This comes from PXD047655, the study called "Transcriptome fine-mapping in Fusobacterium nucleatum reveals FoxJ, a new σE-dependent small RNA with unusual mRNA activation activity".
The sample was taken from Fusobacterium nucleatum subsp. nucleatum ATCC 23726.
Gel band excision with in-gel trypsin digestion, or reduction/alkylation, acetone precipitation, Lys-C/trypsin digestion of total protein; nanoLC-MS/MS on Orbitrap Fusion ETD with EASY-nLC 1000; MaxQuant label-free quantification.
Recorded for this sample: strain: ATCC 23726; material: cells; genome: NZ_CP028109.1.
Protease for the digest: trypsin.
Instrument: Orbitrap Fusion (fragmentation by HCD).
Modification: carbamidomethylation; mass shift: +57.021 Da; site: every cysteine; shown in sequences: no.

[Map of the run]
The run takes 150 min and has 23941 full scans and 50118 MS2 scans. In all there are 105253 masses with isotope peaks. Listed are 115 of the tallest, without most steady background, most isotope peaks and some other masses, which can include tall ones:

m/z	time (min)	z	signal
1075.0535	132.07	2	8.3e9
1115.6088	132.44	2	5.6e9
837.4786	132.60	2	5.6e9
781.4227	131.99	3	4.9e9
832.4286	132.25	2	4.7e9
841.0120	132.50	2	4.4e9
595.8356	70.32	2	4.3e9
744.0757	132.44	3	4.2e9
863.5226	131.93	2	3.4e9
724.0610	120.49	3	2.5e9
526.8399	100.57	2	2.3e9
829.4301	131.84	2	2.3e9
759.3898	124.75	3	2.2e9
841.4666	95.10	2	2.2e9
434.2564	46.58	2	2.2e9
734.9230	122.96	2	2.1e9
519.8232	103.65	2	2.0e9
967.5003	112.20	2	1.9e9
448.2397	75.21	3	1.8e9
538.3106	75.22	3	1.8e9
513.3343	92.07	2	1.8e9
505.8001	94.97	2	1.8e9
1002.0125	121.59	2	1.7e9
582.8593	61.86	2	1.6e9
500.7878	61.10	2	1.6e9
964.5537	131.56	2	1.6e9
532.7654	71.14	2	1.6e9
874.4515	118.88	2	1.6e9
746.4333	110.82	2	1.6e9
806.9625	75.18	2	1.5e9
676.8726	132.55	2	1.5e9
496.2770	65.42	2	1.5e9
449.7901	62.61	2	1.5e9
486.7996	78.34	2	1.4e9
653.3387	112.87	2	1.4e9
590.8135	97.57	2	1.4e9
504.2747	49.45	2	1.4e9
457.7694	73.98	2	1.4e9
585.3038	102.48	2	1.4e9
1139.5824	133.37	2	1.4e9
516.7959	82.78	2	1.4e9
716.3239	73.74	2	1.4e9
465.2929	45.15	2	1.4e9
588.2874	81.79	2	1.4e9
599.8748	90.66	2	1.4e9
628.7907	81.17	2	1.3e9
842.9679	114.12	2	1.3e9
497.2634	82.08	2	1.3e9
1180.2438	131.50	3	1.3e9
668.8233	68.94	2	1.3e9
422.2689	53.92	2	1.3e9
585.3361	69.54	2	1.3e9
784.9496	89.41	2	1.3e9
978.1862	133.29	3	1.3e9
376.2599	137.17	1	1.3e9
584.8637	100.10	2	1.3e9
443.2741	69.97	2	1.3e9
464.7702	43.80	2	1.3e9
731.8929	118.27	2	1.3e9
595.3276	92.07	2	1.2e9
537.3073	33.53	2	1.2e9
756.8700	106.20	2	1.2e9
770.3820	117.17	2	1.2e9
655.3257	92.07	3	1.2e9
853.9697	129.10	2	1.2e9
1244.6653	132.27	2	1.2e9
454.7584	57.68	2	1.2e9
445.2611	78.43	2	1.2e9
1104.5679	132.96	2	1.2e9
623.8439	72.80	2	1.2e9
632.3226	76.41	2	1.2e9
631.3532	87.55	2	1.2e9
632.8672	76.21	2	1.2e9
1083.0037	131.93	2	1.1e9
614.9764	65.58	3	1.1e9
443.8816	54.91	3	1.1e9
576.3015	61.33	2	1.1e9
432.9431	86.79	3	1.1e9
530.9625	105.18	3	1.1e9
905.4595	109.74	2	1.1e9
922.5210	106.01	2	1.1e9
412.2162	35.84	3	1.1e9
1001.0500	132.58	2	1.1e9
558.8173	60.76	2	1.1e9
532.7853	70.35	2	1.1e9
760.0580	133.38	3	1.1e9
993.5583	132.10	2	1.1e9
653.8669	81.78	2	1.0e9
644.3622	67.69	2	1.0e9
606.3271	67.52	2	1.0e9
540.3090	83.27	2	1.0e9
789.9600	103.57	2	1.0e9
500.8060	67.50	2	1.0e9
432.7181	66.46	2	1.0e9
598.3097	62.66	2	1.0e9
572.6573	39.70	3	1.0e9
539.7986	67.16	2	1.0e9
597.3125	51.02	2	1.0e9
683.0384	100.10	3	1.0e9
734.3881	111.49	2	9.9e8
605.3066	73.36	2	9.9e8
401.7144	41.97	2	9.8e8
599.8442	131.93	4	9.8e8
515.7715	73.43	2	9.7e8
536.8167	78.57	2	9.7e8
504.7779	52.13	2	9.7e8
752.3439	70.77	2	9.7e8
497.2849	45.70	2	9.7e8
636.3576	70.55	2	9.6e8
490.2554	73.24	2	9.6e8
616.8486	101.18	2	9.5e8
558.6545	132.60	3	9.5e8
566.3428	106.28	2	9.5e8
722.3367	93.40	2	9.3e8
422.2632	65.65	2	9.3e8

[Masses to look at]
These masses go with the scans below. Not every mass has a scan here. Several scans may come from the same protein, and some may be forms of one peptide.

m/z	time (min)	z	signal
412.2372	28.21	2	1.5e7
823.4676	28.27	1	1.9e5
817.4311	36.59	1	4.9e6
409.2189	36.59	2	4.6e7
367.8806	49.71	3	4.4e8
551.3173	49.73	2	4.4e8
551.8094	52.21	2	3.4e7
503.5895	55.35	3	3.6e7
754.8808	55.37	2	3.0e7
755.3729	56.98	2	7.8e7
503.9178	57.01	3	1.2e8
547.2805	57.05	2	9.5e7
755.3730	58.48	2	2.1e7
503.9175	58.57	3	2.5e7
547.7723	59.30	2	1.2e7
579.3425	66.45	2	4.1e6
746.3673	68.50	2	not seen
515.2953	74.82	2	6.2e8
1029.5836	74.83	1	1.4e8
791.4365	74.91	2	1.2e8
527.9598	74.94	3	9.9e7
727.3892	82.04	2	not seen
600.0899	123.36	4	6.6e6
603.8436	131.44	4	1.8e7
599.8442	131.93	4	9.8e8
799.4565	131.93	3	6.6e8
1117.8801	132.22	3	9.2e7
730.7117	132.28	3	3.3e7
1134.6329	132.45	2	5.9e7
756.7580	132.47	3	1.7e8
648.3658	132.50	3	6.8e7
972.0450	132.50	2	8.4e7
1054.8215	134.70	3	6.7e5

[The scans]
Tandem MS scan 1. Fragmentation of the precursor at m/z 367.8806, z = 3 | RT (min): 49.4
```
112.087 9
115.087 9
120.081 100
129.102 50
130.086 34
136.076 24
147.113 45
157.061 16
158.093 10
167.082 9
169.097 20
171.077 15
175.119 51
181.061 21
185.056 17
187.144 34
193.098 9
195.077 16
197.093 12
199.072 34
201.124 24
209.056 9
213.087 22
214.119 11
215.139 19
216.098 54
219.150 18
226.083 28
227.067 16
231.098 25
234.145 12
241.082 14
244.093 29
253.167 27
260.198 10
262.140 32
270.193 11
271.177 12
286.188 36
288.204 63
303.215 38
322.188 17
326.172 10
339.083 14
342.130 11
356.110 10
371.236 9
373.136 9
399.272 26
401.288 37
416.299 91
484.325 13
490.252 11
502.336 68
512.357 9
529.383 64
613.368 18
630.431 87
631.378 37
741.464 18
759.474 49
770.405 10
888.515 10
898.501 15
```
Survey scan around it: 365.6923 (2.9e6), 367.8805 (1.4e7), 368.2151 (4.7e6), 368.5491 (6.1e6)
Explained peaks: y1 +K 147.113, y2 +R 303.215, y3 +L 416.299, y4 +L 529.383, y5 +T 630.431, y6 +E 759.474, y7 +E 888.515, b2 +VN 214.119, y1-H2O 129.102, y1-NH3 130.086, y2-NH3 286.188, y3-NH3 399.272, y4-NH3 512.357, y6-H2O 741.464, y6-H2O(2+) 371.236, b2-NH3 197.093, internal NEE 373.136, internal TLLR 484.325, immonium R-NH3 112.087
Match: VNEETLLRK
Probability: 0.99

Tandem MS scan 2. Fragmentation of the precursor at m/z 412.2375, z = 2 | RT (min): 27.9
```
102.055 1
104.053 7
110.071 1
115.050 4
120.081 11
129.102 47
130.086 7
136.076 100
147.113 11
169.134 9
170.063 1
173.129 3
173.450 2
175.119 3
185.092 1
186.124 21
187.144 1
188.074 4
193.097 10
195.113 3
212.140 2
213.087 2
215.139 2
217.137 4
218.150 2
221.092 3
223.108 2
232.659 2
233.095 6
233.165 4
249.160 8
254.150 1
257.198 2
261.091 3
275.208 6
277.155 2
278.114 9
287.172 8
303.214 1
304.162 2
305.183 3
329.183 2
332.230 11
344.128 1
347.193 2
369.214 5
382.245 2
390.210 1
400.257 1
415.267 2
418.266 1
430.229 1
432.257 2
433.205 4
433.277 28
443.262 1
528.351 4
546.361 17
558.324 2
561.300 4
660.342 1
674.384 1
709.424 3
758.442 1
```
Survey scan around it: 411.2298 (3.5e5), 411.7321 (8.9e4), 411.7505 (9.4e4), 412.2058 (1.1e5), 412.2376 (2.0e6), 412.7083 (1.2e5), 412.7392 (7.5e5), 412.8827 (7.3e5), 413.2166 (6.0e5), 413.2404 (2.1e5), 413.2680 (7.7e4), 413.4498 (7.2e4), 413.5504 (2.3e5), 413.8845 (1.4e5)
Explained peaks: y1 +K 147.113, y2 +K 275.208, y3 +G 332.230, y4 +T 433.277, y5 +L 546.361, y6 +Y 709.424, b2 +GG 115.050, b3 +Y 278.114, y1-H2O 129.102, y1-NH3 130.086, y2-H2O 257.198, y4-H2O 415.267, y5-H2O 528.351, b7-NH3 660.342, internal GK 186.124, internal LT-CO 187.144, internal GY-CO 193.097, internal LT 215.139, internal GY 221.092, internal YL-CO 249.160, internal YL 277.155, internal TGK 287.172, internal LTGK 400.257, immonium Y 136.076
Match: GGYLTGKK
Probability: 0.98

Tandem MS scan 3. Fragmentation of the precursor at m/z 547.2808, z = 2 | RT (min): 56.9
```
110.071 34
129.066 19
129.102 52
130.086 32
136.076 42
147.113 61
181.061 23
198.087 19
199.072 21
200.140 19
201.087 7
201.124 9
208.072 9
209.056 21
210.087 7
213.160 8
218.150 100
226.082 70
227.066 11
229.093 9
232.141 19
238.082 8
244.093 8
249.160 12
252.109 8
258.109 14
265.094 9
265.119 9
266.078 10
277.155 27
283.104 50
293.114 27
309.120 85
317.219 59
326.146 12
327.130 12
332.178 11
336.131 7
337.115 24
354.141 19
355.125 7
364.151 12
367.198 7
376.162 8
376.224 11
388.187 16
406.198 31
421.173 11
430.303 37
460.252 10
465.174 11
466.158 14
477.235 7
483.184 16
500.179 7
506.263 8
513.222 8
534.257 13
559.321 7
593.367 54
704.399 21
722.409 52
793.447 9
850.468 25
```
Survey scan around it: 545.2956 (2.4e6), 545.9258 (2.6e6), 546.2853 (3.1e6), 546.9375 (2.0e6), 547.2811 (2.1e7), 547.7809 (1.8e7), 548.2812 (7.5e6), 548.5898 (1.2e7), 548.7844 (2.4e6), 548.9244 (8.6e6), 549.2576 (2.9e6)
Explained peaks: y1 +K 147.113, y2 +A 218.150, y3 +V 317.219, y4 +L 430.303, y5 +Y 593.367, y6 +E 722.409, y7 +A 793.447, y8 +G 850.468, b2 +EN 244.093, y1-H2O 129.102, y1-NH3 130.086, y2-H2O 200.140, y2-NH3 201.124, y6-H2O 704.399, b2-H2O 226.082, b2-NH3 227.066, b3-H2O 283.104, b4-H2O 354.141, b4-NH3 355.125, b5-H2O 483.184, internal GA 129.066, internal AE 201.087, internal LV 213.160, internal YL-CO 249.160, internal GAE 258.109, internal EY-CO 265.119, internal YL 277.155, internal EY 293.114, internal AEY 364.151, internal YLV 376.224, internal EYL-H2O 388.187, internal EYL 406.198, internal GAEY 421.173, internal AEYL 477.235, immonium Y 136.076
Match: ENGAEYLVAK
Probability: 0.99

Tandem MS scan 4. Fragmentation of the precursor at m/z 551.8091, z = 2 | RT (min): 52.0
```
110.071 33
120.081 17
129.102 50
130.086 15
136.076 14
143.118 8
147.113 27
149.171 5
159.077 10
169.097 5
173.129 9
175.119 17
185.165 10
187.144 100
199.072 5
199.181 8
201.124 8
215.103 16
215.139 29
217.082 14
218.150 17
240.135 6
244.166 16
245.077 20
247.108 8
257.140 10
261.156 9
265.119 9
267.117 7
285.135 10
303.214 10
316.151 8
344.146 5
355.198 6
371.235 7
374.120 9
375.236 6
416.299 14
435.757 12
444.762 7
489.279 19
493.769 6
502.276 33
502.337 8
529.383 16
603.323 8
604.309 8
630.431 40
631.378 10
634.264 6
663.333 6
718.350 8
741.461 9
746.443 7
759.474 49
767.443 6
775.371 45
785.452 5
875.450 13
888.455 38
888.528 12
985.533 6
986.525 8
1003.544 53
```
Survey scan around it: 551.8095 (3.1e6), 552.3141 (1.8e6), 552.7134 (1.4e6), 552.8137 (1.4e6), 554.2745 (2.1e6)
Against scan 1, the neutral mass is about 0.98 Da heavier. Shared peaks include scan 1's y1, y2, y3, y4, y5 and y6. Shifted by that mass: that scan's b2 to 215.103.
Explained peaks: y1 +K 147.113, y2 +R 303.214, y3 +L 416.299, y4 +L 529.383, y5 +T 630.431, y6 +E 759.474, y7(2+) +E 444.762, y8 +N[Deamidated] 1003.544, y8(2+) 502.276, b2 +VN[Deamidated] 215.103, b3 +E 344.146, y1-H2O 129.102, y1-NH3 130.086, y6-H2O 741.461, y6-H2O(2+) 371.235, y7-H2O(2+) 435.757, y8-H2O 985.533, y8-NH3 986.525, a3 316.151, internal N[Deamidated]EE 374.120
Match: VN[Deamidated]EETLLRK
Probability: 0.99

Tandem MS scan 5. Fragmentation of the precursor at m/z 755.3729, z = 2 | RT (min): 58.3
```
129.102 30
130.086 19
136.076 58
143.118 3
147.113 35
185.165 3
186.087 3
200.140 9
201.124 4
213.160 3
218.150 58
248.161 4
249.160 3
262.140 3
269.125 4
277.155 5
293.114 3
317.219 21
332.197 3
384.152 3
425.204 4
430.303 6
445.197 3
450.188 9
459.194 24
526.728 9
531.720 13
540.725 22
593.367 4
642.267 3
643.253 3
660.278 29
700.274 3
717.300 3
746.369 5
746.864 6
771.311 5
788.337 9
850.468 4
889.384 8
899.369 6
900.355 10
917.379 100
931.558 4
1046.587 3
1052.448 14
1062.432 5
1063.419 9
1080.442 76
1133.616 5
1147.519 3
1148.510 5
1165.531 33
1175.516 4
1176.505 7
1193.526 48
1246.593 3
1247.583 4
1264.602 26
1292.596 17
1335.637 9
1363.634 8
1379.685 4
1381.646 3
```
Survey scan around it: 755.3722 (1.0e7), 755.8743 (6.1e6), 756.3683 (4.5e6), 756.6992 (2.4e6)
Relative to scan 3, the neutral mass is about 416.18 Da heavier. The peaks in common include scan 3's y1, y2, y3, y4, y5 and y8. Shifted by that mass: that scan's b2 to 660.278 (b5 here).
Explained peaks: y1 +K 147.113, y2 +A 218.150, y3 +V 317.219, y4 +L 430.303, y5 +Y 593.367, y8 +GAE 850.468, b5 660.278, b6 +G 717.300, b7 +A 788.337, b8 +E 917.379, b8(2+) 459.194, b9 +Y 1080.442, b9(2+) 540.725, b10 +L 1193.526, b11 +V 1292.596, b12 +A 1363.634, y1-H2O 129.102, y1-NH3 130.086, y2-H2O 200.140, y2-NH3 201.124, b5-H2O 642.267, b5-NH3 643.253, b6-NH3 700.274, b7-NH3 771.311, b8-H2O 899.369, b8-NH3 900.355, b8-H2O(2+) 450.188, b9-H2O 1062.432, b9-NH3 1063.419, b9-H2O(2+) 531.720, b10-H2O 1175.516, b10-NH3 1176.505, a8 889.384, a9 1052.448, a10 1165.531, a11 1264.602, a12 1335.637, precursor-H2O(2+) 746.369, precursor-NH3(2+) 746.864, internal LV-CO 185.165, internal LV 213.160, internal YL-CO 249.160, internal YL 277.155, internal EY 293.114, immonium Y 136.076
Match: QMREN[Deamidated]GAEYLVAK
Probability: 0.95

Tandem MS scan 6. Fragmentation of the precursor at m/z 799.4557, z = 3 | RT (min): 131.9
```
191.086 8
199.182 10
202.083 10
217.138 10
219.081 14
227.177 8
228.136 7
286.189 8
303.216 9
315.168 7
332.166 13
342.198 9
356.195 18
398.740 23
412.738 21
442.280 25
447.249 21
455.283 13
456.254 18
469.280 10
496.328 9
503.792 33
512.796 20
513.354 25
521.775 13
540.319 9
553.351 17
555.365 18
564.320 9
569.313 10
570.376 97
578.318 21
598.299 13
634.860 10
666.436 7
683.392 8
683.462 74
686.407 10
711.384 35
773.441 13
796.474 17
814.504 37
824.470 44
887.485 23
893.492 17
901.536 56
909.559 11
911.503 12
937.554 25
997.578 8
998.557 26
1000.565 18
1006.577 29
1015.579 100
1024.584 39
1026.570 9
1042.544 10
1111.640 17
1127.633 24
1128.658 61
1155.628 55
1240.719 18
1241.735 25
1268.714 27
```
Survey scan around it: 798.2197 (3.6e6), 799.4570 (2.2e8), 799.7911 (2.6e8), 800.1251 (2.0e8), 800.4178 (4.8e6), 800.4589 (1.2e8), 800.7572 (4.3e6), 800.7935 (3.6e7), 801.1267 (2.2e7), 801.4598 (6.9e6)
Explained peaks: y2 +RK 303.216, y4 +PI 513.354, y5 +G 570.376, y6 +L 683.462, y7 +M 814.504, y8 +S 901.536, y9 +N 1015.579, y10 +L 1128.658, b6 711.384, b6(2+) 356.195, b7 +L 824.470, b7(2+) 412.738, b8 +L 937.554, b8(2+) 469.280, b9 +S 1024.584, b9(2+) 512.796, b10 +M 1155.628, b10(2+) 578.318, b11 +L 1268.714, b11(2+) 634.860, y2-NH3 286.189, y4-NH3 496.328, y5-NH3 553.351, y6-NH3 666.436, y9-NH3 998.557, y10-NH3 1111.640, b9-H2O 1006.577, b9-H2O(2+) 503.792, b10-H2O(2+) 569.313, a6 683.392, a7 796.474, a8 909.559, a10 1127.633, a11 1240.719, internal SM-CO 191.086, internal LL-CO 199.182, internal NS 202.083, internal SM 219.081, internal LL 227.177, internal LN 228.136, internal LNS 315.168, internal LSM 332.166, internal PSREQ 598.299
Match: LPSREQLLSMLLNSMLGPIRK
Probability: 0.99

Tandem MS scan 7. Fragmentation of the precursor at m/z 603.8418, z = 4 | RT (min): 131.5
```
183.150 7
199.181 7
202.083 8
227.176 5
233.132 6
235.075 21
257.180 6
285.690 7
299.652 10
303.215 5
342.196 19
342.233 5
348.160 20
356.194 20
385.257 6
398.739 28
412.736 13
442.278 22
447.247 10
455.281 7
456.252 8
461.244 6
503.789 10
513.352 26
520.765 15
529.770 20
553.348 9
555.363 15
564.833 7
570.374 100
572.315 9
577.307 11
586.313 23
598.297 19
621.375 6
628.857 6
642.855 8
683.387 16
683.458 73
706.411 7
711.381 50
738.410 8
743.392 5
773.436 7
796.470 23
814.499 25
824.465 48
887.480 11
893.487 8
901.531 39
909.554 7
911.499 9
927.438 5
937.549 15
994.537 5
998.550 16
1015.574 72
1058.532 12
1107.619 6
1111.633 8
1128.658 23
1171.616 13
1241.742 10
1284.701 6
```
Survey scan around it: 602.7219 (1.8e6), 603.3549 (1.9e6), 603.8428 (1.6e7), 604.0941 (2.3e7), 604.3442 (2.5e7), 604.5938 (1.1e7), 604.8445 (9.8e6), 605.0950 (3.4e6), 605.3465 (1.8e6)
Compared with scan 6, this peptide measures about 15.99 Da heavier. The peaks in common include scan 6's y2, y4, y5, y6, y7, y8, y9 and y10. Moved by the same mass, divided by the ion's charge: scan 6's b10 to 1171.616, b10(2+) to 586.313, b11 to 1284.701, b11(2+) to 642.855.
Explained peaks: y2 +RK 303.215, y4 +PI 513.352, y4(2+) 257.180, y5 +G 570.374, y5(2+) 285.690, y6 +L 683.458, y6(2+) 342.233, y7 +M 814.499, y8 +S 901.531, y9 +N 1015.574, y10 +L 1128.658, y10(2+) 564.833, y11 +L 1241.742, y11(2+) 621.375, y13(2+) +SM[Oxidation] 738.410, b6 711.381, b6(2+) 356.194, b7 +L 824.465, b7(2+) 412.736, b8 +L 937.549, b10 +SM[Oxidation] 1171.616, b10(2+) 586.313, b11 +L 1284.701, b11(2+) 642.855, y5-NH3 553.348, y9-NH3 998.550, y10-NH3 1111.633, y13-CH4SO(2+) 706.411, b9-H2O(2+) 503.789, b10-CH4SO 1107.619, b10-H2O(2+) 577.307, a2 183.150, a6 683.387, a7 796.470, a8 909.554, internal LL-CO 199.181, internal NS 202.083, internal LL 227.176, internal SM[Oxidation] 235.075, internal LSM[Oxidation] 348.160, internal LLSM[Oxidation] 461.244, internal PSREQ 598.297
Match: LPSREQLLSM[Oxidation]LLNSMLGPIRK
Probability: 0.99

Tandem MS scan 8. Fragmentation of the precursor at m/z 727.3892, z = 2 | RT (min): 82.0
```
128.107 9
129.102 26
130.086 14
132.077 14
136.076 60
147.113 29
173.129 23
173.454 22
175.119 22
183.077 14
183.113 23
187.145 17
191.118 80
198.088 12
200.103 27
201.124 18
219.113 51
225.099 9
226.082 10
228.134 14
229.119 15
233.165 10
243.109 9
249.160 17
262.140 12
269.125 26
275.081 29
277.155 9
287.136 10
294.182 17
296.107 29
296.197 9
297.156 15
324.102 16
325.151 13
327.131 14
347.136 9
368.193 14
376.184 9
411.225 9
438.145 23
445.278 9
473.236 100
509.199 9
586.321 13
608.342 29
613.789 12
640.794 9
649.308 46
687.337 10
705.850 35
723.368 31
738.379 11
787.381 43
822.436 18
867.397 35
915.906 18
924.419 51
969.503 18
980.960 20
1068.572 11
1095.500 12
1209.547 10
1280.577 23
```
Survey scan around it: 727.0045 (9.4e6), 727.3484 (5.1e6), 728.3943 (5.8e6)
Explained peaks: y1 +K 147.113, y4 +QGI 445.278, y5 +Y 608.342, y6 +D 723.368, y7 +V 822.436, y8 +F 969.503, y9 +V 1068.572, b2 +AQ 200.103, b3 +S 287.136, y1-H2O 129.102, y1-NH3 130.086, b2-NH3 183.077, b3-H2O 269.125, b4-H2O 368.193, immonium Y 136.076
Match: AQSVVFVDYQGIK
Probability: 0.99

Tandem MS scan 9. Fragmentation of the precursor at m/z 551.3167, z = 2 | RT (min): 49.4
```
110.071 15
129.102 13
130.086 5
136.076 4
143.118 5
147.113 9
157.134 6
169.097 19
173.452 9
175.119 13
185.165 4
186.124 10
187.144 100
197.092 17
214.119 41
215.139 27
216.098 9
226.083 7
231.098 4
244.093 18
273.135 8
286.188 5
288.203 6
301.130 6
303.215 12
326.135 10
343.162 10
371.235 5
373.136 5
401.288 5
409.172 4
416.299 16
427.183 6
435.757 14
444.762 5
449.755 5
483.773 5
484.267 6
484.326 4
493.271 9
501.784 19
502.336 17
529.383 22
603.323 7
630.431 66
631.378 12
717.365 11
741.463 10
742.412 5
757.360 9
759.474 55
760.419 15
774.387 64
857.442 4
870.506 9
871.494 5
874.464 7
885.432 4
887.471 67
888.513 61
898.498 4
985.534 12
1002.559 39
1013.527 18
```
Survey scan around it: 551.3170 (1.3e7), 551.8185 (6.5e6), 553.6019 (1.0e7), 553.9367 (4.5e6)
Same neutral mass as scan 1, in a different charge state and at about the same time. Recurring here: that scan's b2, y1, y2, y3, y4, y5, y6 and y7.
Explained peaks: y1 +K 147.113, y2 +R 303.215, y3 +L 416.299, y4 +L 529.383, y5 +T 630.431, y6 +E 759.474, y7 +E 888.513, y7(2+) 444.762, y8 +N 1002.559, y8(2+) 501.784, b2 +VN 214.119, b3 +E 343.162, y1-H2O 129.102, y1-NH3 130.086, y2-NH3 286.188, y6-H2O 741.463, y6-H2O(2+) 371.235, y7-H2O 870.506, y7-NH3 871.494, y7-H2O(2+) 435.757, y8-NH3 985.534, y8-NH3(2+) 493.271, b2-NH3 197.092, b3-NH3 326.135, a2 186.124, internal NE-CO 216.098, internal NE-H2O 226.083, internal ET 231.098, internal NE 244.093, internal NEE 373.136, internal TLLR 484.326
Match: VNEETLLRK
Probability: 0.99
Another precursor seems to contribute: TIIGNNNSIR (2+), giving y1 175.119, b2 215.139, y2 288.203, y5 603.323, y6 717.365, y7 774.387, y8 887.471

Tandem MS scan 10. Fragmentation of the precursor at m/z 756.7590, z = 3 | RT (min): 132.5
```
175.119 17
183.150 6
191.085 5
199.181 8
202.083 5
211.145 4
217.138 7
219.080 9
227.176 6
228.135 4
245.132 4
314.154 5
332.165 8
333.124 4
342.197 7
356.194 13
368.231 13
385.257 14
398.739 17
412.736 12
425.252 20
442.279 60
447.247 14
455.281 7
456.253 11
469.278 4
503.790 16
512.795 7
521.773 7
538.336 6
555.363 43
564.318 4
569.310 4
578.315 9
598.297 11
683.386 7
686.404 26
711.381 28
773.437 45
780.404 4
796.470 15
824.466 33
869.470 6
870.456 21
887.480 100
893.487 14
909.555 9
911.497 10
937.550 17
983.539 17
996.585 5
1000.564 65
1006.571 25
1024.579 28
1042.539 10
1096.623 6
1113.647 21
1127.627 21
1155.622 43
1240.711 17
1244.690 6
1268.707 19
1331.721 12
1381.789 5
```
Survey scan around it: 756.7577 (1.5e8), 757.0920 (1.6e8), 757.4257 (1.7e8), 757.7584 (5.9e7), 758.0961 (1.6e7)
Compared with scan 6, this peptide measures about 128.09 Da lighter. Shared peaks include that scan's b7(2+), b8, b8(2+), b9, b9(2+), b10, b10(2+) and b11. Moved by the same mass: scan 6's y2 to 175.119 (y1 here), y4 to 385.257 (y3 here), y5 to 442.279 (y4 here), y6 to 555.363 (y5 here), y7 to 686.404 (y6 here).
Explained peaks: y1 +R 175.119, y3 +PI 385.257, y4 +G 442.279, y5 +L 555.363, y6 +M 686.404, y7 +S 773.437, y8 +N 887.480, y9 +L 1000.564, y10 +L 1113.647, y11 +M 1244.690, y12 +S 1331.721, b2 +LP 211.145, b6 711.381, b6(2+) 356.194, b7 +L 824.466, b7(2+) 412.736, b8 +L 937.550, b8(2+) 469.278, b9 +S 1024.579, b9(2+) 512.795, b10 +M 1155.622, b10(2+) 578.315, b11 +L 1268.707, b12 +L 1381.789, y3-NH3 368.231, y4-NH3 425.252, y5-NH3 538.336, y8-H2O 869.470, y8-NH3 870.456, y9-NH3 983.539, y10-NH3 1096.623, b9-H2O 1006.571, b9-H2O(2+) 503.790, b10-H2O(2+) 569.310, a2 183.150, a6 683.386, a7 796.470, a8 909.555, a9 996.585, a10 1127.627, a11 1240.711, internal SM-CO 191.085, internal LL-CO 199.181, internal NS 202.083, internal ML-CO 217.138, internal SM 219.080, internal LL 227.176, internal LN 228.135, internal ML 245.132, internal LSM-H2O 314.154, internal LSM 332.165, internal NSM 333.124, internal PSREQ 598.297
Match: LPSREQLLSMLLNSMLGPIR
Probability: 0.99

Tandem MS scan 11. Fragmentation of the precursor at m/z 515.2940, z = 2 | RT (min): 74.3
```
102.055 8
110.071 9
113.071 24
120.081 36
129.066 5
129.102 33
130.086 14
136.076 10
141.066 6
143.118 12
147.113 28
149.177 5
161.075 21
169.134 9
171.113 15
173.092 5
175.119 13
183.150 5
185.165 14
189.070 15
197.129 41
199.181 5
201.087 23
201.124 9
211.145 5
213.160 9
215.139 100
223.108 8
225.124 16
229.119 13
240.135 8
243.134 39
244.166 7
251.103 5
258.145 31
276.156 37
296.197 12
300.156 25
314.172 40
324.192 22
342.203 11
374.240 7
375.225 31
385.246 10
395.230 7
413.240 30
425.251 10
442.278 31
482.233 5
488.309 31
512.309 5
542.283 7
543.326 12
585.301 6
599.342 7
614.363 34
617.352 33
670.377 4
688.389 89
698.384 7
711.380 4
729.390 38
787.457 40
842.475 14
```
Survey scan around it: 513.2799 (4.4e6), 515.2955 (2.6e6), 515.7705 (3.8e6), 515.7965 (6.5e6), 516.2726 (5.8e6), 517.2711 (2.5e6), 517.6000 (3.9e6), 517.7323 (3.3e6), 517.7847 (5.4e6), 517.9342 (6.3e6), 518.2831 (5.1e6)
Explained peaks: y1 +K 147.113, y2 +E 276.156, y3 +V 375.225, y4 +L 488.309, y5 +E 617.352, y6 +A 688.389, y7 +V 787.457, b2 +EL 243.134, b3 +V 342.203, b4 +A 413.240, b5 +E 542.283, y1-H2O 129.102, y1-NH3 130.086, y2-H2O 258.145, y5-H2O 599.342, y6-H2O 670.377, b2-H2O 225.124, b3-H2O 324.192, b4-H2O 395.230, a1 102.055, a2 215.139, a4 385.246, internal VA-CO 143.118, internal VA 171.113, internal AE-CO 173.092, internal LV-CO 185.165, internal AE 201.087, internal VE-CO 201.124, internal LV 213.160, internal VE 229.119, internal VAE 300.156, internal AEL 314.172
Match: ELVAELVEK
Probability: 0.99

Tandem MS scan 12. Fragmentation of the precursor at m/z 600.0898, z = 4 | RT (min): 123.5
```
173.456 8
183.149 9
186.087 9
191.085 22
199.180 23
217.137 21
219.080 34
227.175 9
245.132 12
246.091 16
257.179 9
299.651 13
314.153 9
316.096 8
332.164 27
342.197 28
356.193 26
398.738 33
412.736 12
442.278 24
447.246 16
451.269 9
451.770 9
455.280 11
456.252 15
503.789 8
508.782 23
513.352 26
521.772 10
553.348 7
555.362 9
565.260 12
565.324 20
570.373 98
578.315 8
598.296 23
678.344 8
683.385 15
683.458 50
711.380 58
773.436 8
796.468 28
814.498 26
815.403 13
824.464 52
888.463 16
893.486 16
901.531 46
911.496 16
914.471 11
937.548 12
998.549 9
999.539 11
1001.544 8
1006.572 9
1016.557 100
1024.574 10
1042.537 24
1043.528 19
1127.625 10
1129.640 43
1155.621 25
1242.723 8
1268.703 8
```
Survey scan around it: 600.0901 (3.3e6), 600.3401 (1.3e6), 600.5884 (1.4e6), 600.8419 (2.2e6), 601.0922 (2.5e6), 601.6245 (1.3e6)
Compared with scan 6, this peptide measures about 0.98 Da heavier. Shared peaks include that scan's b10, b10(2+), b11, y4, y5, y6, y7 and y8. Shifted by that mass: that scan's y9 to 1016.557, y10 to 1129.640.
Explained peaks: y4 513.352, y4(2+) 257.179, y5 +G 570.373, y6 +L 683.458, y7 +M 814.498, y8 +S 901.531, y8(2+) 451.269, y9 +N[Deamidated] 1016.557, y9(2+) 508.782, y10 +L 1129.640, y10(2+) 565.324, y11 +L 1242.723, b6 711.380, b6(2+) 356.193, b7 +L 824.464, b7(2+) 412.736, b8 +L 937.548, b9 +S 1024.574, b10 +M 1155.621, b10(2+) 578.315, b11 +L 1268.703, y5-NH3 553.348, y9-H2O 998.549, y9-NH3 999.539, b9-H2O 1006.572, b9-H2O(2+) 503.789, a2 183.149, a6 683.385, a7 796.468, a10 1127.625, internal SM-CO 191.085, internal LL-CO 199.180, internal ML-CO 217.137, internal SM 219.080, internal LL 227.175, internal ML 245.132, internal LSM-H2O 314.153, internal LSM 332.164, internal PSREQ 598.296, y8(2+) iso1 451.770
Match: LPSREQLLSMLLN[Deamidated]SMLGPIRK
Probability: 0.99

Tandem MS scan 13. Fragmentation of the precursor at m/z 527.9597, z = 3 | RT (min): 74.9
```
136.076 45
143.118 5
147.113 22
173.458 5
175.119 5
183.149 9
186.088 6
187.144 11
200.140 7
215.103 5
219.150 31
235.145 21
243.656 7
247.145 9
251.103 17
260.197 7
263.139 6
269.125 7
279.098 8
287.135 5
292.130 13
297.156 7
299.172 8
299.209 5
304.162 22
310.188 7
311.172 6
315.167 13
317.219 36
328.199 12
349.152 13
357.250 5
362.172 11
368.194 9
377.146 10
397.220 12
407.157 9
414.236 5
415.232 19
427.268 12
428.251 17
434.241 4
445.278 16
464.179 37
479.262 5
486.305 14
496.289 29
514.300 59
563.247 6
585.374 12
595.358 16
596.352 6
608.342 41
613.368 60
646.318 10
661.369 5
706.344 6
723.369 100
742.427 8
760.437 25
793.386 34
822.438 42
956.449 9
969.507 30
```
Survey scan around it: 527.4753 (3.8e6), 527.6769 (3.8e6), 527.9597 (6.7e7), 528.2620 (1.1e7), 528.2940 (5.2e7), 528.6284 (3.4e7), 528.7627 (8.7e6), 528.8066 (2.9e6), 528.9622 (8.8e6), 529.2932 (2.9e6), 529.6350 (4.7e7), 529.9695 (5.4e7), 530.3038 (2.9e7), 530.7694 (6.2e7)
Relative to scan 8, this peptide measures about 128.09 Da heavier. The peaks in common include scan 8's y1, y4, y5, y6, y7 and y8. Shifted by that mass: that scan's b2 to 328.199 (b3 here), b3 to 415.232 (b4 here).
Explained peaks: y1 +K 147.113, y2 +I 260.197, y3 +G 317.219, y4 +Q 445.278, y5 +Y 608.342, y6 +D 723.369, y7 +V 822.438, y8 +F 969.507, b2 +KA 200.140, b3 +Q 328.199, b4 +S 415.232, b5 +V 514.300, b6 +V 613.368, b7 +F 760.437, y3-H2O 299.209, y4-H2O 427.268, y4-NH3 428.251, y6-NH3 706.344, b3-H2O 310.188, b3-NH3 311.172, b4-H2O 397.220, b5-H2O 496.289, b6-H2O 595.358, b7-H2O 742.427, a5 486.305, a6 585.374, internal QG 186.088, internal VD 215.103, internal VF-CO 219.150, internal VF 247.145, internal DY-CO 251.103, internal AQS-H2O 269.125, internal DY 279.098, internal AQS 287.135, internal YQ 292.130, internal QSV-H2O 297.156, internal QGI 299.172, internal QSV 315.167, internal YQG 349.152, internal FVD 362.172, internal DYQ 407.157, internal QSVV 414.236, internal DYQG 464.179, immonium Y 136.076
Match: KAQSVVFVDYQGIK
Probability: 0.99

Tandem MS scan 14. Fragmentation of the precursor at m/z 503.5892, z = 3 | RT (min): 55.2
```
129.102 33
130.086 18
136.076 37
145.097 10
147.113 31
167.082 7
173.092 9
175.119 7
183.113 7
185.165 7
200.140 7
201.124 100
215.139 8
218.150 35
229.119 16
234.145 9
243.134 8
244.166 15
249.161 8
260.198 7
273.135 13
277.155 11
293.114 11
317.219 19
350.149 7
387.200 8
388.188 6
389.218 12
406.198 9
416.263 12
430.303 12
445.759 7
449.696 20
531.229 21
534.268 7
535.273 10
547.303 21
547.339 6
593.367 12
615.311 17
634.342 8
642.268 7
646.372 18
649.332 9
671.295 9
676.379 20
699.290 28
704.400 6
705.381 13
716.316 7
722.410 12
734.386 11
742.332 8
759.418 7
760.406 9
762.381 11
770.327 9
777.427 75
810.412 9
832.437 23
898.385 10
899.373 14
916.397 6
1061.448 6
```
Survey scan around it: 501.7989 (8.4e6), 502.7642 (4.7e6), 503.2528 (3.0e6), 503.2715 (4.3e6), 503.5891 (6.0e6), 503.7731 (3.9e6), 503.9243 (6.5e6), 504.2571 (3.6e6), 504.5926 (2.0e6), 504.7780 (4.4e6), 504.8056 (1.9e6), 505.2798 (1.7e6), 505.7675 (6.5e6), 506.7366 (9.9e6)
Relative to scan 5, this peptide measures about 0.99 Da lighter. Shared peaks include that scan's y1, y2, y3, y4 and y5. Shifted by that mass: that scan's b6 to 716.316, b8 to 916.397.
Explained peaks: y1 +K 147.113, y2 +A 218.150, y3 +V 317.219, y4 +L 430.303, y5 +Y 593.367, y6 +E 722.410, b6 716.316, b8 +AE 916.397, y1-H2O 129.102, y1-NH3 130.086, y2-H2O 200.140, y2-NH3 201.124, y6-H2O 704.400, y6-NH3 705.381, b5-NH3 642.268, b6-NH3 699.290, b6-NH3(2+) 350.149, b7-NH3 770.327, b8-H2O 898.385, b8-NH3 899.373, b8-H2O(2+) 449.696, b9-H2O 1061.448, b9-H2O(2+) 531.229, internal YL-CO 249.161, internal YL 277.155, internal EY 293.114, internal EYL-H2O 388.188, internal EYL 406.198, immonium Y 136.076
Match: QMRENGAEYLVAK
Probability: 0.99
Another precursor seems to contribute: ATGEVMAIGR (2+), giving b2 173.092, y1 175.119, y4 416.263, y5 547.303, y6 646.372, y8 832.437

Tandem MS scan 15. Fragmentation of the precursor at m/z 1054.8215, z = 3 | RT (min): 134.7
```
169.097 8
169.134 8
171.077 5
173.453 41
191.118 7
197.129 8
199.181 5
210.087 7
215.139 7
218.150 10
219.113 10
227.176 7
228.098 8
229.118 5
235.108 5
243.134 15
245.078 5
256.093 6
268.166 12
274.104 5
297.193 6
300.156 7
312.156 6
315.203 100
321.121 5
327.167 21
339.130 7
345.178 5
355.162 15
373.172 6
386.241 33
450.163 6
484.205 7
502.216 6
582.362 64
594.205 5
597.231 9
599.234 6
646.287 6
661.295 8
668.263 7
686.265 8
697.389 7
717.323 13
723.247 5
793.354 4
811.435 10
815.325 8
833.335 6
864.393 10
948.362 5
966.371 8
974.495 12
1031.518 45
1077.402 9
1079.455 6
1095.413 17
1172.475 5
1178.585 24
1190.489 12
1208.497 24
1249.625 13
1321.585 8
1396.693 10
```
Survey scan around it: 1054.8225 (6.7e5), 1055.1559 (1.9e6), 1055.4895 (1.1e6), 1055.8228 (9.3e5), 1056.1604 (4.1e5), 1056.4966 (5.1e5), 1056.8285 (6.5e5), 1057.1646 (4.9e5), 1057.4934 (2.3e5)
Explained peaks: y2 +AK 218.150, y3 +P 315.203, y4 +A 386.241, y6 +PV 582.362, y7 +D 697.389, y8 +N 811.435, y9 +Y 974.495, y10 +G 1031.518, y11 +F 1178.585, y12 +A 1249.625, y13 +F 1396.693, b3 +ESG 274.104, b4 +V 373.172, b5 +E 502.216, b9 966.371, b10 +E 1095.413, b11 +I 1208.497, b12 +L 1321.585, y3-H2O 297.193, b3-H2O 256.093, b4-H2O 355.162, b5-H2O 484.205, b6-H2O 599.234, b7-H2O 686.265, b8-H2O 833.335, b9-H2O 948.362, b10-H2O 1077.402, b11-H2O 1190.489, a4 345.178, internal AP 169.097, internal PV-CO 169.134, internal AF-CO 191.118, internal PV 197.129, internal IL-CO 199.181, internal EI-CO 215.139, internal AF 219.113, internal IL 227.176, internal VE 229.118, internal SF 235.108, internal EI 243.134, internal ED 245.078, internal PVA 268.166, internal LEG 300.156, internal DPV 312.156, internal GYND 450.163
Match: ESGVEDSFDEILEGSTAFAFGYNDPVAPAK
Probability: 0.99

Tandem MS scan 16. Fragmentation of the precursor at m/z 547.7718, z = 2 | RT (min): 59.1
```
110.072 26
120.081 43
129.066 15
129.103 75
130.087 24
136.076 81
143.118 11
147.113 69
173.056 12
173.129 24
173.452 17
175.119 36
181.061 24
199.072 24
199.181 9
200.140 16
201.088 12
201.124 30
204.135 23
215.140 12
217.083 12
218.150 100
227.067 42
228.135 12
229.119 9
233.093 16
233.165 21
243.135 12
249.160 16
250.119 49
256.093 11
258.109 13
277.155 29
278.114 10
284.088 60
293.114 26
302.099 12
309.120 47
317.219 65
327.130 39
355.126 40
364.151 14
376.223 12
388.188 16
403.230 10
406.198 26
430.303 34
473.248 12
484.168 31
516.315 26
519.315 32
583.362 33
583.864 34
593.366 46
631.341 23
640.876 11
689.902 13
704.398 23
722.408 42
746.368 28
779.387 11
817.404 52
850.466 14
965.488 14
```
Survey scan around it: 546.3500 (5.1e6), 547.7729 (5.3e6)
Against scan 3, this peptide measures about 0.98 Da heavier. Shared peaks include scan 3's y1, y2, y3, y4, y5, y6 and y8.
Explained peaks: y1 +K 147.113, y2 +A 218.150, y3 +V 317.219, y4 +L 430.303, y5 +Y 593.366, y6 +E 722.408, y8 +GA 850.466, y9 +N[Deamidated] 965.488, b3 +EN[Deamidated]G 302.099, y1-H2O 129.103, y1-NH3 130.087, y2-H2O 200.140, y2-NH3 201.124, y6-H2O 704.398, b2-H2O 227.067, b3-H2O 284.088, b4-H2O 355.126, b5-H2O 484.168, a2 217.083, internal GA 129.066, internal N[Deamidated]G 173.056, internal AE 201.088, internal YL-CO 249.160, internal GAE 258.109, internal YL 277.155, internal EY 293.114, internal AEY 364.151, internal YLV 376.223, internal EYL-H2O 388.188, internal EYL 406.198, immonium Y 136.076
Match: EN[Deamidated]GAEYLVAK
Probability: 0.98

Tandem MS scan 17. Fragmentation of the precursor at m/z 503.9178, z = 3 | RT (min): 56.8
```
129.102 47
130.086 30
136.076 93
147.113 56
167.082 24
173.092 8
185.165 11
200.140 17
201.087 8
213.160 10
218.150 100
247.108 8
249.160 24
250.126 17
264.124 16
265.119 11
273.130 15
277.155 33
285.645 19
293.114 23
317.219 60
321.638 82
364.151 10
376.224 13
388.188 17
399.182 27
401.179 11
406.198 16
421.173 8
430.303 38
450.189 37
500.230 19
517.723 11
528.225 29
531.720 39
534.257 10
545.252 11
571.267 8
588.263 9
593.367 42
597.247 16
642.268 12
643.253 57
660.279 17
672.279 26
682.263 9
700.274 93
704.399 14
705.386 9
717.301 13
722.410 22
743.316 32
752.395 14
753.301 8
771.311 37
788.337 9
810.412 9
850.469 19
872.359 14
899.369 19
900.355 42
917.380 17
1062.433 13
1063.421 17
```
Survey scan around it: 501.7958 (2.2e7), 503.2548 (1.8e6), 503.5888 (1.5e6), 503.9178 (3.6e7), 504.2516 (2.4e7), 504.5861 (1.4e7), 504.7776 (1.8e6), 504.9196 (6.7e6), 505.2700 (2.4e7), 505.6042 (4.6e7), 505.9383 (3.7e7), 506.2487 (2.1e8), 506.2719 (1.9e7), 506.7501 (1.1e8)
The same neutral mass as scan 5, at another charge. Recurring here: that scan's b7, b8, y1, y2, y3, y4, y5 and y8.
Explained peaks: y1 +K 147.113, y2 +A 218.150, y3 +V 317.219, y4 +L 430.303, y5 +Y 593.367, y6 +E 722.410, y8 +GA 850.469, b4 545.252, b4(2+) 273.130, b5 +N[Deamidated] 660.279, b6 +G 717.301, b7 +A 788.337, b8 +E 917.380, y1-H2O 129.102, y1-NH3 130.086, y2-H2O 200.140, y6-H2O 704.399, y6-NH3 705.386, b3-NH3 399.182, b4-NH3 528.225, b4-H2O(2+) 264.124, b5-H2O 642.268, b5-NH3 643.253, b5-H2O(2+) 321.638, b6-NH3 700.274, b7-NH3 771.311, b8-H2O 899.369, b8-NH3 900.355, b8-H2O(2+) 450.189, b9-H2O 1062.433, b9-NH3 1063.421, b9-H2O(2+) 531.720, b10-H2O(2+) 588.263, internal AE-CO 173.092, internal LV-CO 185.165, internal AE 201.087, internal LV 213.160, internal YL-CO 249.160, internal EY-CO 265.119, internal YL 277.155, internal EY 293.114, internal AEY 364.151, internal YLV 376.224, internal EYL-H2O 388.188, internal REN[Deamidated] 401.179, internal EYL 406.198, internal GAEY 421.173, immonium Y 136.076
Match: QMREN[Deamidated]GAEYLVAK
Probability: 0.99

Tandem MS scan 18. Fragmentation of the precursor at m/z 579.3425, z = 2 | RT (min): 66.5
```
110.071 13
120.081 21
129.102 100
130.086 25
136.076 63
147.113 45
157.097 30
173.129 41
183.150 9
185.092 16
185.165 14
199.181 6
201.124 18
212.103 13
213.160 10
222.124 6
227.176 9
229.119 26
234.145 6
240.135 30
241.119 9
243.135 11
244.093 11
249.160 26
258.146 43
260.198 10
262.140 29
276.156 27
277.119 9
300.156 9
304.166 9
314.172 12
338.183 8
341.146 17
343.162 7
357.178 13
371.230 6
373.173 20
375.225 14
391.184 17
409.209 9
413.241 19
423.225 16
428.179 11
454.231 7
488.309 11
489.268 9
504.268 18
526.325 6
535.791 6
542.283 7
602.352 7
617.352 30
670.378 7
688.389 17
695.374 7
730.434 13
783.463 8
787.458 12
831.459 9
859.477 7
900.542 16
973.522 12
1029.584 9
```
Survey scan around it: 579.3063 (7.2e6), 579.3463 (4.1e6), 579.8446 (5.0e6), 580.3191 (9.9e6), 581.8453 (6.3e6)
Against scan 11, the neutral mass is about 128.10 Da heavier. Shared peaks include that scan's y1, y2, y3, y4, y5, y6 and y7. Shifted by that mass: that scan's b2 to 371.230 (b3 here), b5 to 670.378 (b6 here).
Explained peaks: y1 +K 147.113, y2 +E 276.156, y3 +V 375.225, y4 +L 488.309, y5 +E 617.352, y6 +A 688.389, y7 +V 787.458, y8 +L 900.542, y9 +E 1029.584, b2 +KE 258.146, b3 +L 371.230, b6 +VAE 670.378, b7 +L 783.463, y1-H2O 129.102, y1-NH3 130.086, b2-H2O 240.135, b2-NH3 241.119, internal VAE 300.156, internal AEL 314.172, internal ELVA 413.241
Match: KELVAELVEK
Probability: 0.99
Another precursor seems to contribute: SPNEILLEDK (2+), giving b2 185.092, y2 262.140, y3 391.184, b4 428.179, y4 504.268, y6 730.434, y7 859.477, y8 973.522

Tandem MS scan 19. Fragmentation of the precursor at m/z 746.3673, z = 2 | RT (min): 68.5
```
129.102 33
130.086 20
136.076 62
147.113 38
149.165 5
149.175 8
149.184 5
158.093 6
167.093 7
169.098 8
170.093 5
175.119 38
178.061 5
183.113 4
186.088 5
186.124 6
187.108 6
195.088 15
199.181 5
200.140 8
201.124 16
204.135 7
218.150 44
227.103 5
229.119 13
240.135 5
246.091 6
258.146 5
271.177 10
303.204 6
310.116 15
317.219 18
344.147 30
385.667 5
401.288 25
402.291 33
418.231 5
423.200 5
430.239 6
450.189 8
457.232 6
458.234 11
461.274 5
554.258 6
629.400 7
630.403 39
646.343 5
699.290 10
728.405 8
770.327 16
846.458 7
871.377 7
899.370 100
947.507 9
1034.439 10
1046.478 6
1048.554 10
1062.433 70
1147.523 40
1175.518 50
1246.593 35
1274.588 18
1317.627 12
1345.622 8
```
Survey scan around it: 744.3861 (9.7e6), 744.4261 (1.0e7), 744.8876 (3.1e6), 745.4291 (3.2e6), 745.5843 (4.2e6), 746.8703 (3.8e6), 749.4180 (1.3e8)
Relative to scan 14, the neutral mass is about 17.03 Da lighter. The peaks in common include that scan's y1, y2 and y3. Shifted by that mass: scan 14's b6 to 699.290, b8 to 899.370.
Explained peaks: y1 +K 147.113, y2 +A 218.150, y3 +V 317.219, b6 699.290, b7 +A 770.327, b7(2+) 385.667, b8 +E 899.370, b8(2+) 450.189, b9 +Y 1062.433, b10 +L 1175.518, b11 +V 1274.588, b12 +A 1345.622, y1-H2O 129.102, y1-NH3 130.086, y2-H2O 200.140, y2-NH3 201.124, a8 871.377, a9 1034.439, a10 1147.523, a11 1246.593, a12 1317.627, immonium Y 136.076
Match: [Gln->pyro-Glu]-QMRENGAEYLVAK
Probability: 0.99

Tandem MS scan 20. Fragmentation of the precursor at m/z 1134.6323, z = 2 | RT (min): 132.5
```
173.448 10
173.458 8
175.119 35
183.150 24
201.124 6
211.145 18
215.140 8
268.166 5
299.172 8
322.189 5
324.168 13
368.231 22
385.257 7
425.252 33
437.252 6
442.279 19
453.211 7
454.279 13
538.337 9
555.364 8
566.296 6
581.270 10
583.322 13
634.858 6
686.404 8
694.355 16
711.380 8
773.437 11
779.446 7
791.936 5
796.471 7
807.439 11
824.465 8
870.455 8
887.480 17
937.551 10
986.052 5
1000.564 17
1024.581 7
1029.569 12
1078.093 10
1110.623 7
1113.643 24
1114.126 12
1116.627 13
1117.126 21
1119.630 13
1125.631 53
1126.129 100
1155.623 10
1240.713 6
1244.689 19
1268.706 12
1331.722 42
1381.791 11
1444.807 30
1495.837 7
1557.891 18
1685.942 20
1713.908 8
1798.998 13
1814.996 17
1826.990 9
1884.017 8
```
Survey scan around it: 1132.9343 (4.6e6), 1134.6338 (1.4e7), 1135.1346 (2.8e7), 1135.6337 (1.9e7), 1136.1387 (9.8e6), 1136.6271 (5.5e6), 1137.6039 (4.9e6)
Same neutral mass as scan 10, in a different charge state and at about the same time. The peaks in common include scan 10's y5, y6, y7, y8, y9, y10, y11 and y12.
Explained peaks: y1 +R 175.119, y3 +PI 385.257, y4 +G 442.279, y5 +L 555.364, y6 +M 686.404, y7 +S 773.437, y8 +N 887.480, y9 +L 1000.564, y10 +L 1113.643, y11 +M 1244.689, y12 +S 1331.722, y13 +L 1444.807, y14 +L 1557.891, y14(2+) 779.446, y15 +Q 1685.942, y16 +E 1814.996, y17(2+) +R 986.052, y18(2+) +S 1029.569, y19(2+) +P 1078.093, b2 +LP 211.145, b4 +SR 454.279, b5 +E 583.322, b6 +Q 711.380, b7 +L 824.465, b8 +L 937.551, b9 +S 1024.581, b10 +M 1155.623, b11 +L 1268.706, b11(2+) 634.858, b12 +L 1381.791, b13 +N 1495.837, b14(2+) +S 791.936, b15 +M 1713.908, b16 +L 1826.990, b17 +G 1884.017, y3-NH3 368.231, y4-NH3 425.252, y5-NH3 538.337, y8-NH3 870.455, b4-NH3 437.252, b5-NH3 566.296, b6-NH3 694.355, b7-NH3 807.439, a2 183.150, a7 796.471, a11 1240.713, a16 1798.998, precursor-H2O(2+) 1125.631, precursor-NH3(2+) 1126.129, internal LS 201.124, internal LGP 268.166
Match: LPSREQLLSMLLNSMLGPIR
Probability: 0.99

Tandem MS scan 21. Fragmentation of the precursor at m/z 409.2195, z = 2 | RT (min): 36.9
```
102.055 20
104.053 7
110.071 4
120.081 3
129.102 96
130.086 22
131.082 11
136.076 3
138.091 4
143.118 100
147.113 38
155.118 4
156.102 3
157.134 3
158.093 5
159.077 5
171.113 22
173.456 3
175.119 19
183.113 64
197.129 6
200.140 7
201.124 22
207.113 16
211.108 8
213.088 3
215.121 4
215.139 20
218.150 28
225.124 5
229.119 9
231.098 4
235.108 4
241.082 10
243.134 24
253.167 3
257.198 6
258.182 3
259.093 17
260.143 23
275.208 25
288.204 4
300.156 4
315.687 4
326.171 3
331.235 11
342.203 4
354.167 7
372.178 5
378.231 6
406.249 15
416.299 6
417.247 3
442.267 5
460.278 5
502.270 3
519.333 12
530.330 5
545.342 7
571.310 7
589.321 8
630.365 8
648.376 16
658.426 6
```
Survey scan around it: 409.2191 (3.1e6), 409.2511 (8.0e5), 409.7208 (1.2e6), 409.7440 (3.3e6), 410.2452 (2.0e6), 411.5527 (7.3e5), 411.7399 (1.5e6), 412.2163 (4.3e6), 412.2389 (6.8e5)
Explained peaks: y1 +K 147.113, y2 +A 218.150, y3 +L 331.235, y4 +E 460.278, y5 +E 589.321, b2 +EV 229.119, y1-H2O 129.102, y1-NH3 130.086, y2-H2O 200.140, y4-H2O 442.267, y5-H2O 571.310, b2-H2O 211.108, a1 102.055, a2 201.124, internal EEL-H2O 354.167, internal EEL 372.178
Match: EVEELAK
Probability: 0.98

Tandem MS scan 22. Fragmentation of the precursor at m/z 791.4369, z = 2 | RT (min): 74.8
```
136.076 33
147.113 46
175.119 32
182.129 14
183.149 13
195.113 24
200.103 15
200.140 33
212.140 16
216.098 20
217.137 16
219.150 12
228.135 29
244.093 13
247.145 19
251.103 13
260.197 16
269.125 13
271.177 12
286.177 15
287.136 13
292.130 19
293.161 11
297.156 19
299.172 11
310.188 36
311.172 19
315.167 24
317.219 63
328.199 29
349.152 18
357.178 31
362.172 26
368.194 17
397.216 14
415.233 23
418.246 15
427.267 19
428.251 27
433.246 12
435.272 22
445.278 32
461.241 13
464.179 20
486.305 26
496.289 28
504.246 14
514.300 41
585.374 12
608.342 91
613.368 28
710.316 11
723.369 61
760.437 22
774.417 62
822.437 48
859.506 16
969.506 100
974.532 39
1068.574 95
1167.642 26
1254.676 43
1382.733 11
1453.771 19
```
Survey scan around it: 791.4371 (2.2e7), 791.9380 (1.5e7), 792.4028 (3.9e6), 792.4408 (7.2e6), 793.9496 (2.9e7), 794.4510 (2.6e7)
The same neutral mass as scan 13, at another charge and at about the same time. Recurring here: scan 13's y1, y2, y3, y4, y5, y6, y7 and y8.
Explained peaks: y1 +K 147.113, y2 +I 260.197, y3 +G 317.219, y4 +Q 445.278, y5 +Y 608.342, y6 +D 723.369, y7 +V 822.437, y8 +F 969.506, y9 +V 1068.574, y10 +V 1167.642, y11 +S 1254.676, y12 +Q 1382.733, y13 +A 1453.771, b2 +KA 200.140, b3 +Q 328.199, b4 +S 415.233, b5 +V 514.300, b6 +V 613.368, b7 +F 760.437, b8 +V 859.506, b9 +D 974.532, y4-H2O 427.267, y4-NH3 428.251, b2-H2O 182.129, b3-H2O 310.188, b3-NH3 311.172, b4-H2O 397.216, b5-H2O 496.289, a5 486.305, a6 585.374, internal AQ 200.103, internal QS 216.098, internal VF-CO 219.150, internal VF 247.145, internal AQS-H2O 269.125, internal SVV 286.177, internal AQS 287.136, internal YQ 292.130, internal QSV-H2O 297.156, internal QGI 299.172, internal QSV 315.167, internal YQG 349.152, internal FVD 362.172, internal SVVF 433.246, internal VFVD 461.241, internal DYQG 464.179, immonium Y 136.076
Match: KAQSVVFVDYQGIK
Probability: 0.99

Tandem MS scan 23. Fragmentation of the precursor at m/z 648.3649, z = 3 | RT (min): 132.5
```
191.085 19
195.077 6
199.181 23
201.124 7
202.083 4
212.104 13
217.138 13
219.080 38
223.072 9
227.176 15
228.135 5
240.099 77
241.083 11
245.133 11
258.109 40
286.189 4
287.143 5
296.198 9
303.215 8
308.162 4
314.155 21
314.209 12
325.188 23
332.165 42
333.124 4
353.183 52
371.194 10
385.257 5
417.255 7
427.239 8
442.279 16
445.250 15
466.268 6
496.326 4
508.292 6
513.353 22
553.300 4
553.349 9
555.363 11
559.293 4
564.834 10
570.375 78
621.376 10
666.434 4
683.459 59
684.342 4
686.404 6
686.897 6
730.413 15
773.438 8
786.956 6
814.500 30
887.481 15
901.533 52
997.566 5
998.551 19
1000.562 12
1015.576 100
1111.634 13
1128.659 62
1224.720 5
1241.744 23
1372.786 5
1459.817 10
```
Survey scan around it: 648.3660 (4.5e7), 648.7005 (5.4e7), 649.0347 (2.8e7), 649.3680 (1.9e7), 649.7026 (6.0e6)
Relative to scan 6, the neutral mass is about 453.27 Da lighter. Recurring here: scan 6's y2, y4, y5, y6, y7, y8, y9 and y10. Moved by the same mass: that scan's b6 to 258.109 (b2 here), b7 to 371.194 (b3 here).
Explained peaks: y2 +RK 303.215, y4 +PI 513.353, y5 +G 570.375, y6 +L 683.459, y7 +M 814.500, y8 +S 901.533, y9 +N 1015.576, y9(2+) 508.292, y10 +L 1128.659, y10(2+) 564.834, y11 +L 1241.744, y11(2+) 621.376, y12 +M 1372.786, y12(2+) 686.897, y13 +S 1459.817, y13(2+) 730.413, y14(2+) +L 786.956, b2 +EQ 258.109, b3 +L 371.194, y2-NH3 286.189, y4-NH3 496.326, y5-NH3 553.349, y6-NH3 666.434, y9-H2O 997.566, y9-NH3 998.551, y10-NH3 1111.634, y11-NH3 1224.720, b2-H2O 240.099, b2-NH3 241.083, b3-H2O 353.183, b4-H2O 466.268, b5-H2O 553.300, b6-H2O 684.342, internal SM-CO 191.085, internal LL-CO 199.181, internal LS 201.124, internal NS 202.083, internal ML-CO 217.138, internal SM 219.080, internal LL 227.176, internal LN 228.135, internal ML 245.133, internal LLS-H2O 296.198, internal LSM-H2O 314.155, internal LLS 314.209, internal LSM 332.165, internal NSM 333.124, internal LLSM 445.250
Match: EQLLSMLLNSMLGPIRK
Probability: 0.99

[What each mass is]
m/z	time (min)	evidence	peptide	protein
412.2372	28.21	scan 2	GGYLTGKK	rplJ
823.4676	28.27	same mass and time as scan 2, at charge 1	GGYLTGKK	rplJ
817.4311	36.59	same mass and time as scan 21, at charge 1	EVEELAK	rplJ
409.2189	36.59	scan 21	EVEELAK	rplJ
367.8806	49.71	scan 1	VNEETLLRK	rplJ
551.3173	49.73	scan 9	VNEETLLRK	rplJ
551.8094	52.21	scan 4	VN[Deamidated]EETLLRK	rplJ
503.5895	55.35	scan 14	QMRENGAEYLVAK	rplJ
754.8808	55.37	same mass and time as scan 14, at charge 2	QMRENGAEYLVAK	rplJ
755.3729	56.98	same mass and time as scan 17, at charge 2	QMREN[Deamidated]GAEYLVAK	rplJ
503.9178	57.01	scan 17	QMREN[Deamidated]GAEYLVAK	rplJ
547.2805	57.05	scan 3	ENGAEYLVAK	rplJ
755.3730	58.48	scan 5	QMREN[Deamidated]GAEYLVAK	rplJ
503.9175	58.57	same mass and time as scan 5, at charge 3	QMREN[Deamidated]GAEYLVAK	rplJ
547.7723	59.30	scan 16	EN[Deamidated]GAEYLVAK	rplJ
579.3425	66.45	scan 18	KELVAELVEK	rplJ
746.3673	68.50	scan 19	[Gln->pyro-Glu]-QMRENGAEYLVAK	rplJ
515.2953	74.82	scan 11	ELVAELVEK	rplJ
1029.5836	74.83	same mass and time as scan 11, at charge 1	ELVAELVEK	rplJ
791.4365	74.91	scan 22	KAQSVVFVDYQGIK	rplJ
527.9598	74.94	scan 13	KAQSVVFVDYQGIK	rplJ
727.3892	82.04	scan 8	AQSVVFVDYQGIK	rplJ
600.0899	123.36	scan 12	LPSREQLLSMLLN[Deamidated]SMLGPIRK	rplJ
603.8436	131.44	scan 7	LPSREQLLSM[Oxidation]LLNSMLGPIRK	rplJ
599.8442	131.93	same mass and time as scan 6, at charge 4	LPSREQLLSMLLNSMLGPIRK	rplJ
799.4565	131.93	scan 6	LPSREQLLSMLLNSMLGPIRK	rplJ
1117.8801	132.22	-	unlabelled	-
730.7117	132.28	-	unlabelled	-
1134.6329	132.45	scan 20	LPSREQLLSMLLNSMLGPIR	rplJ
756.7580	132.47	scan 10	LPSREQLLSMLLNSMLGPIR	rplJ
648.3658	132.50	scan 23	EQLLSMLLNSMLGPIRK	rplJ
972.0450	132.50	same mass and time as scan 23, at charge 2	EQLLSMLLNSMLGPIRK	rplJ
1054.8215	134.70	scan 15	ESGVEDSFDEILEGSTAFAFGYNDPVAPAK	rplJ

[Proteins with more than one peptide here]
- Scans 1, 2, 3, 4, 5, 6, 7, 8, 9, 10, 11, 12, 13, 14, 15, 16, 17, 18, 19, 20, 21, 22 and 23: 13 peptides of Large ribosomal subunit protein uL10 (rplJ, Q8RHI4). These scans cover residues 7-16, 19-54, 64-93, 114-121 and 126-153 of its 170 residues.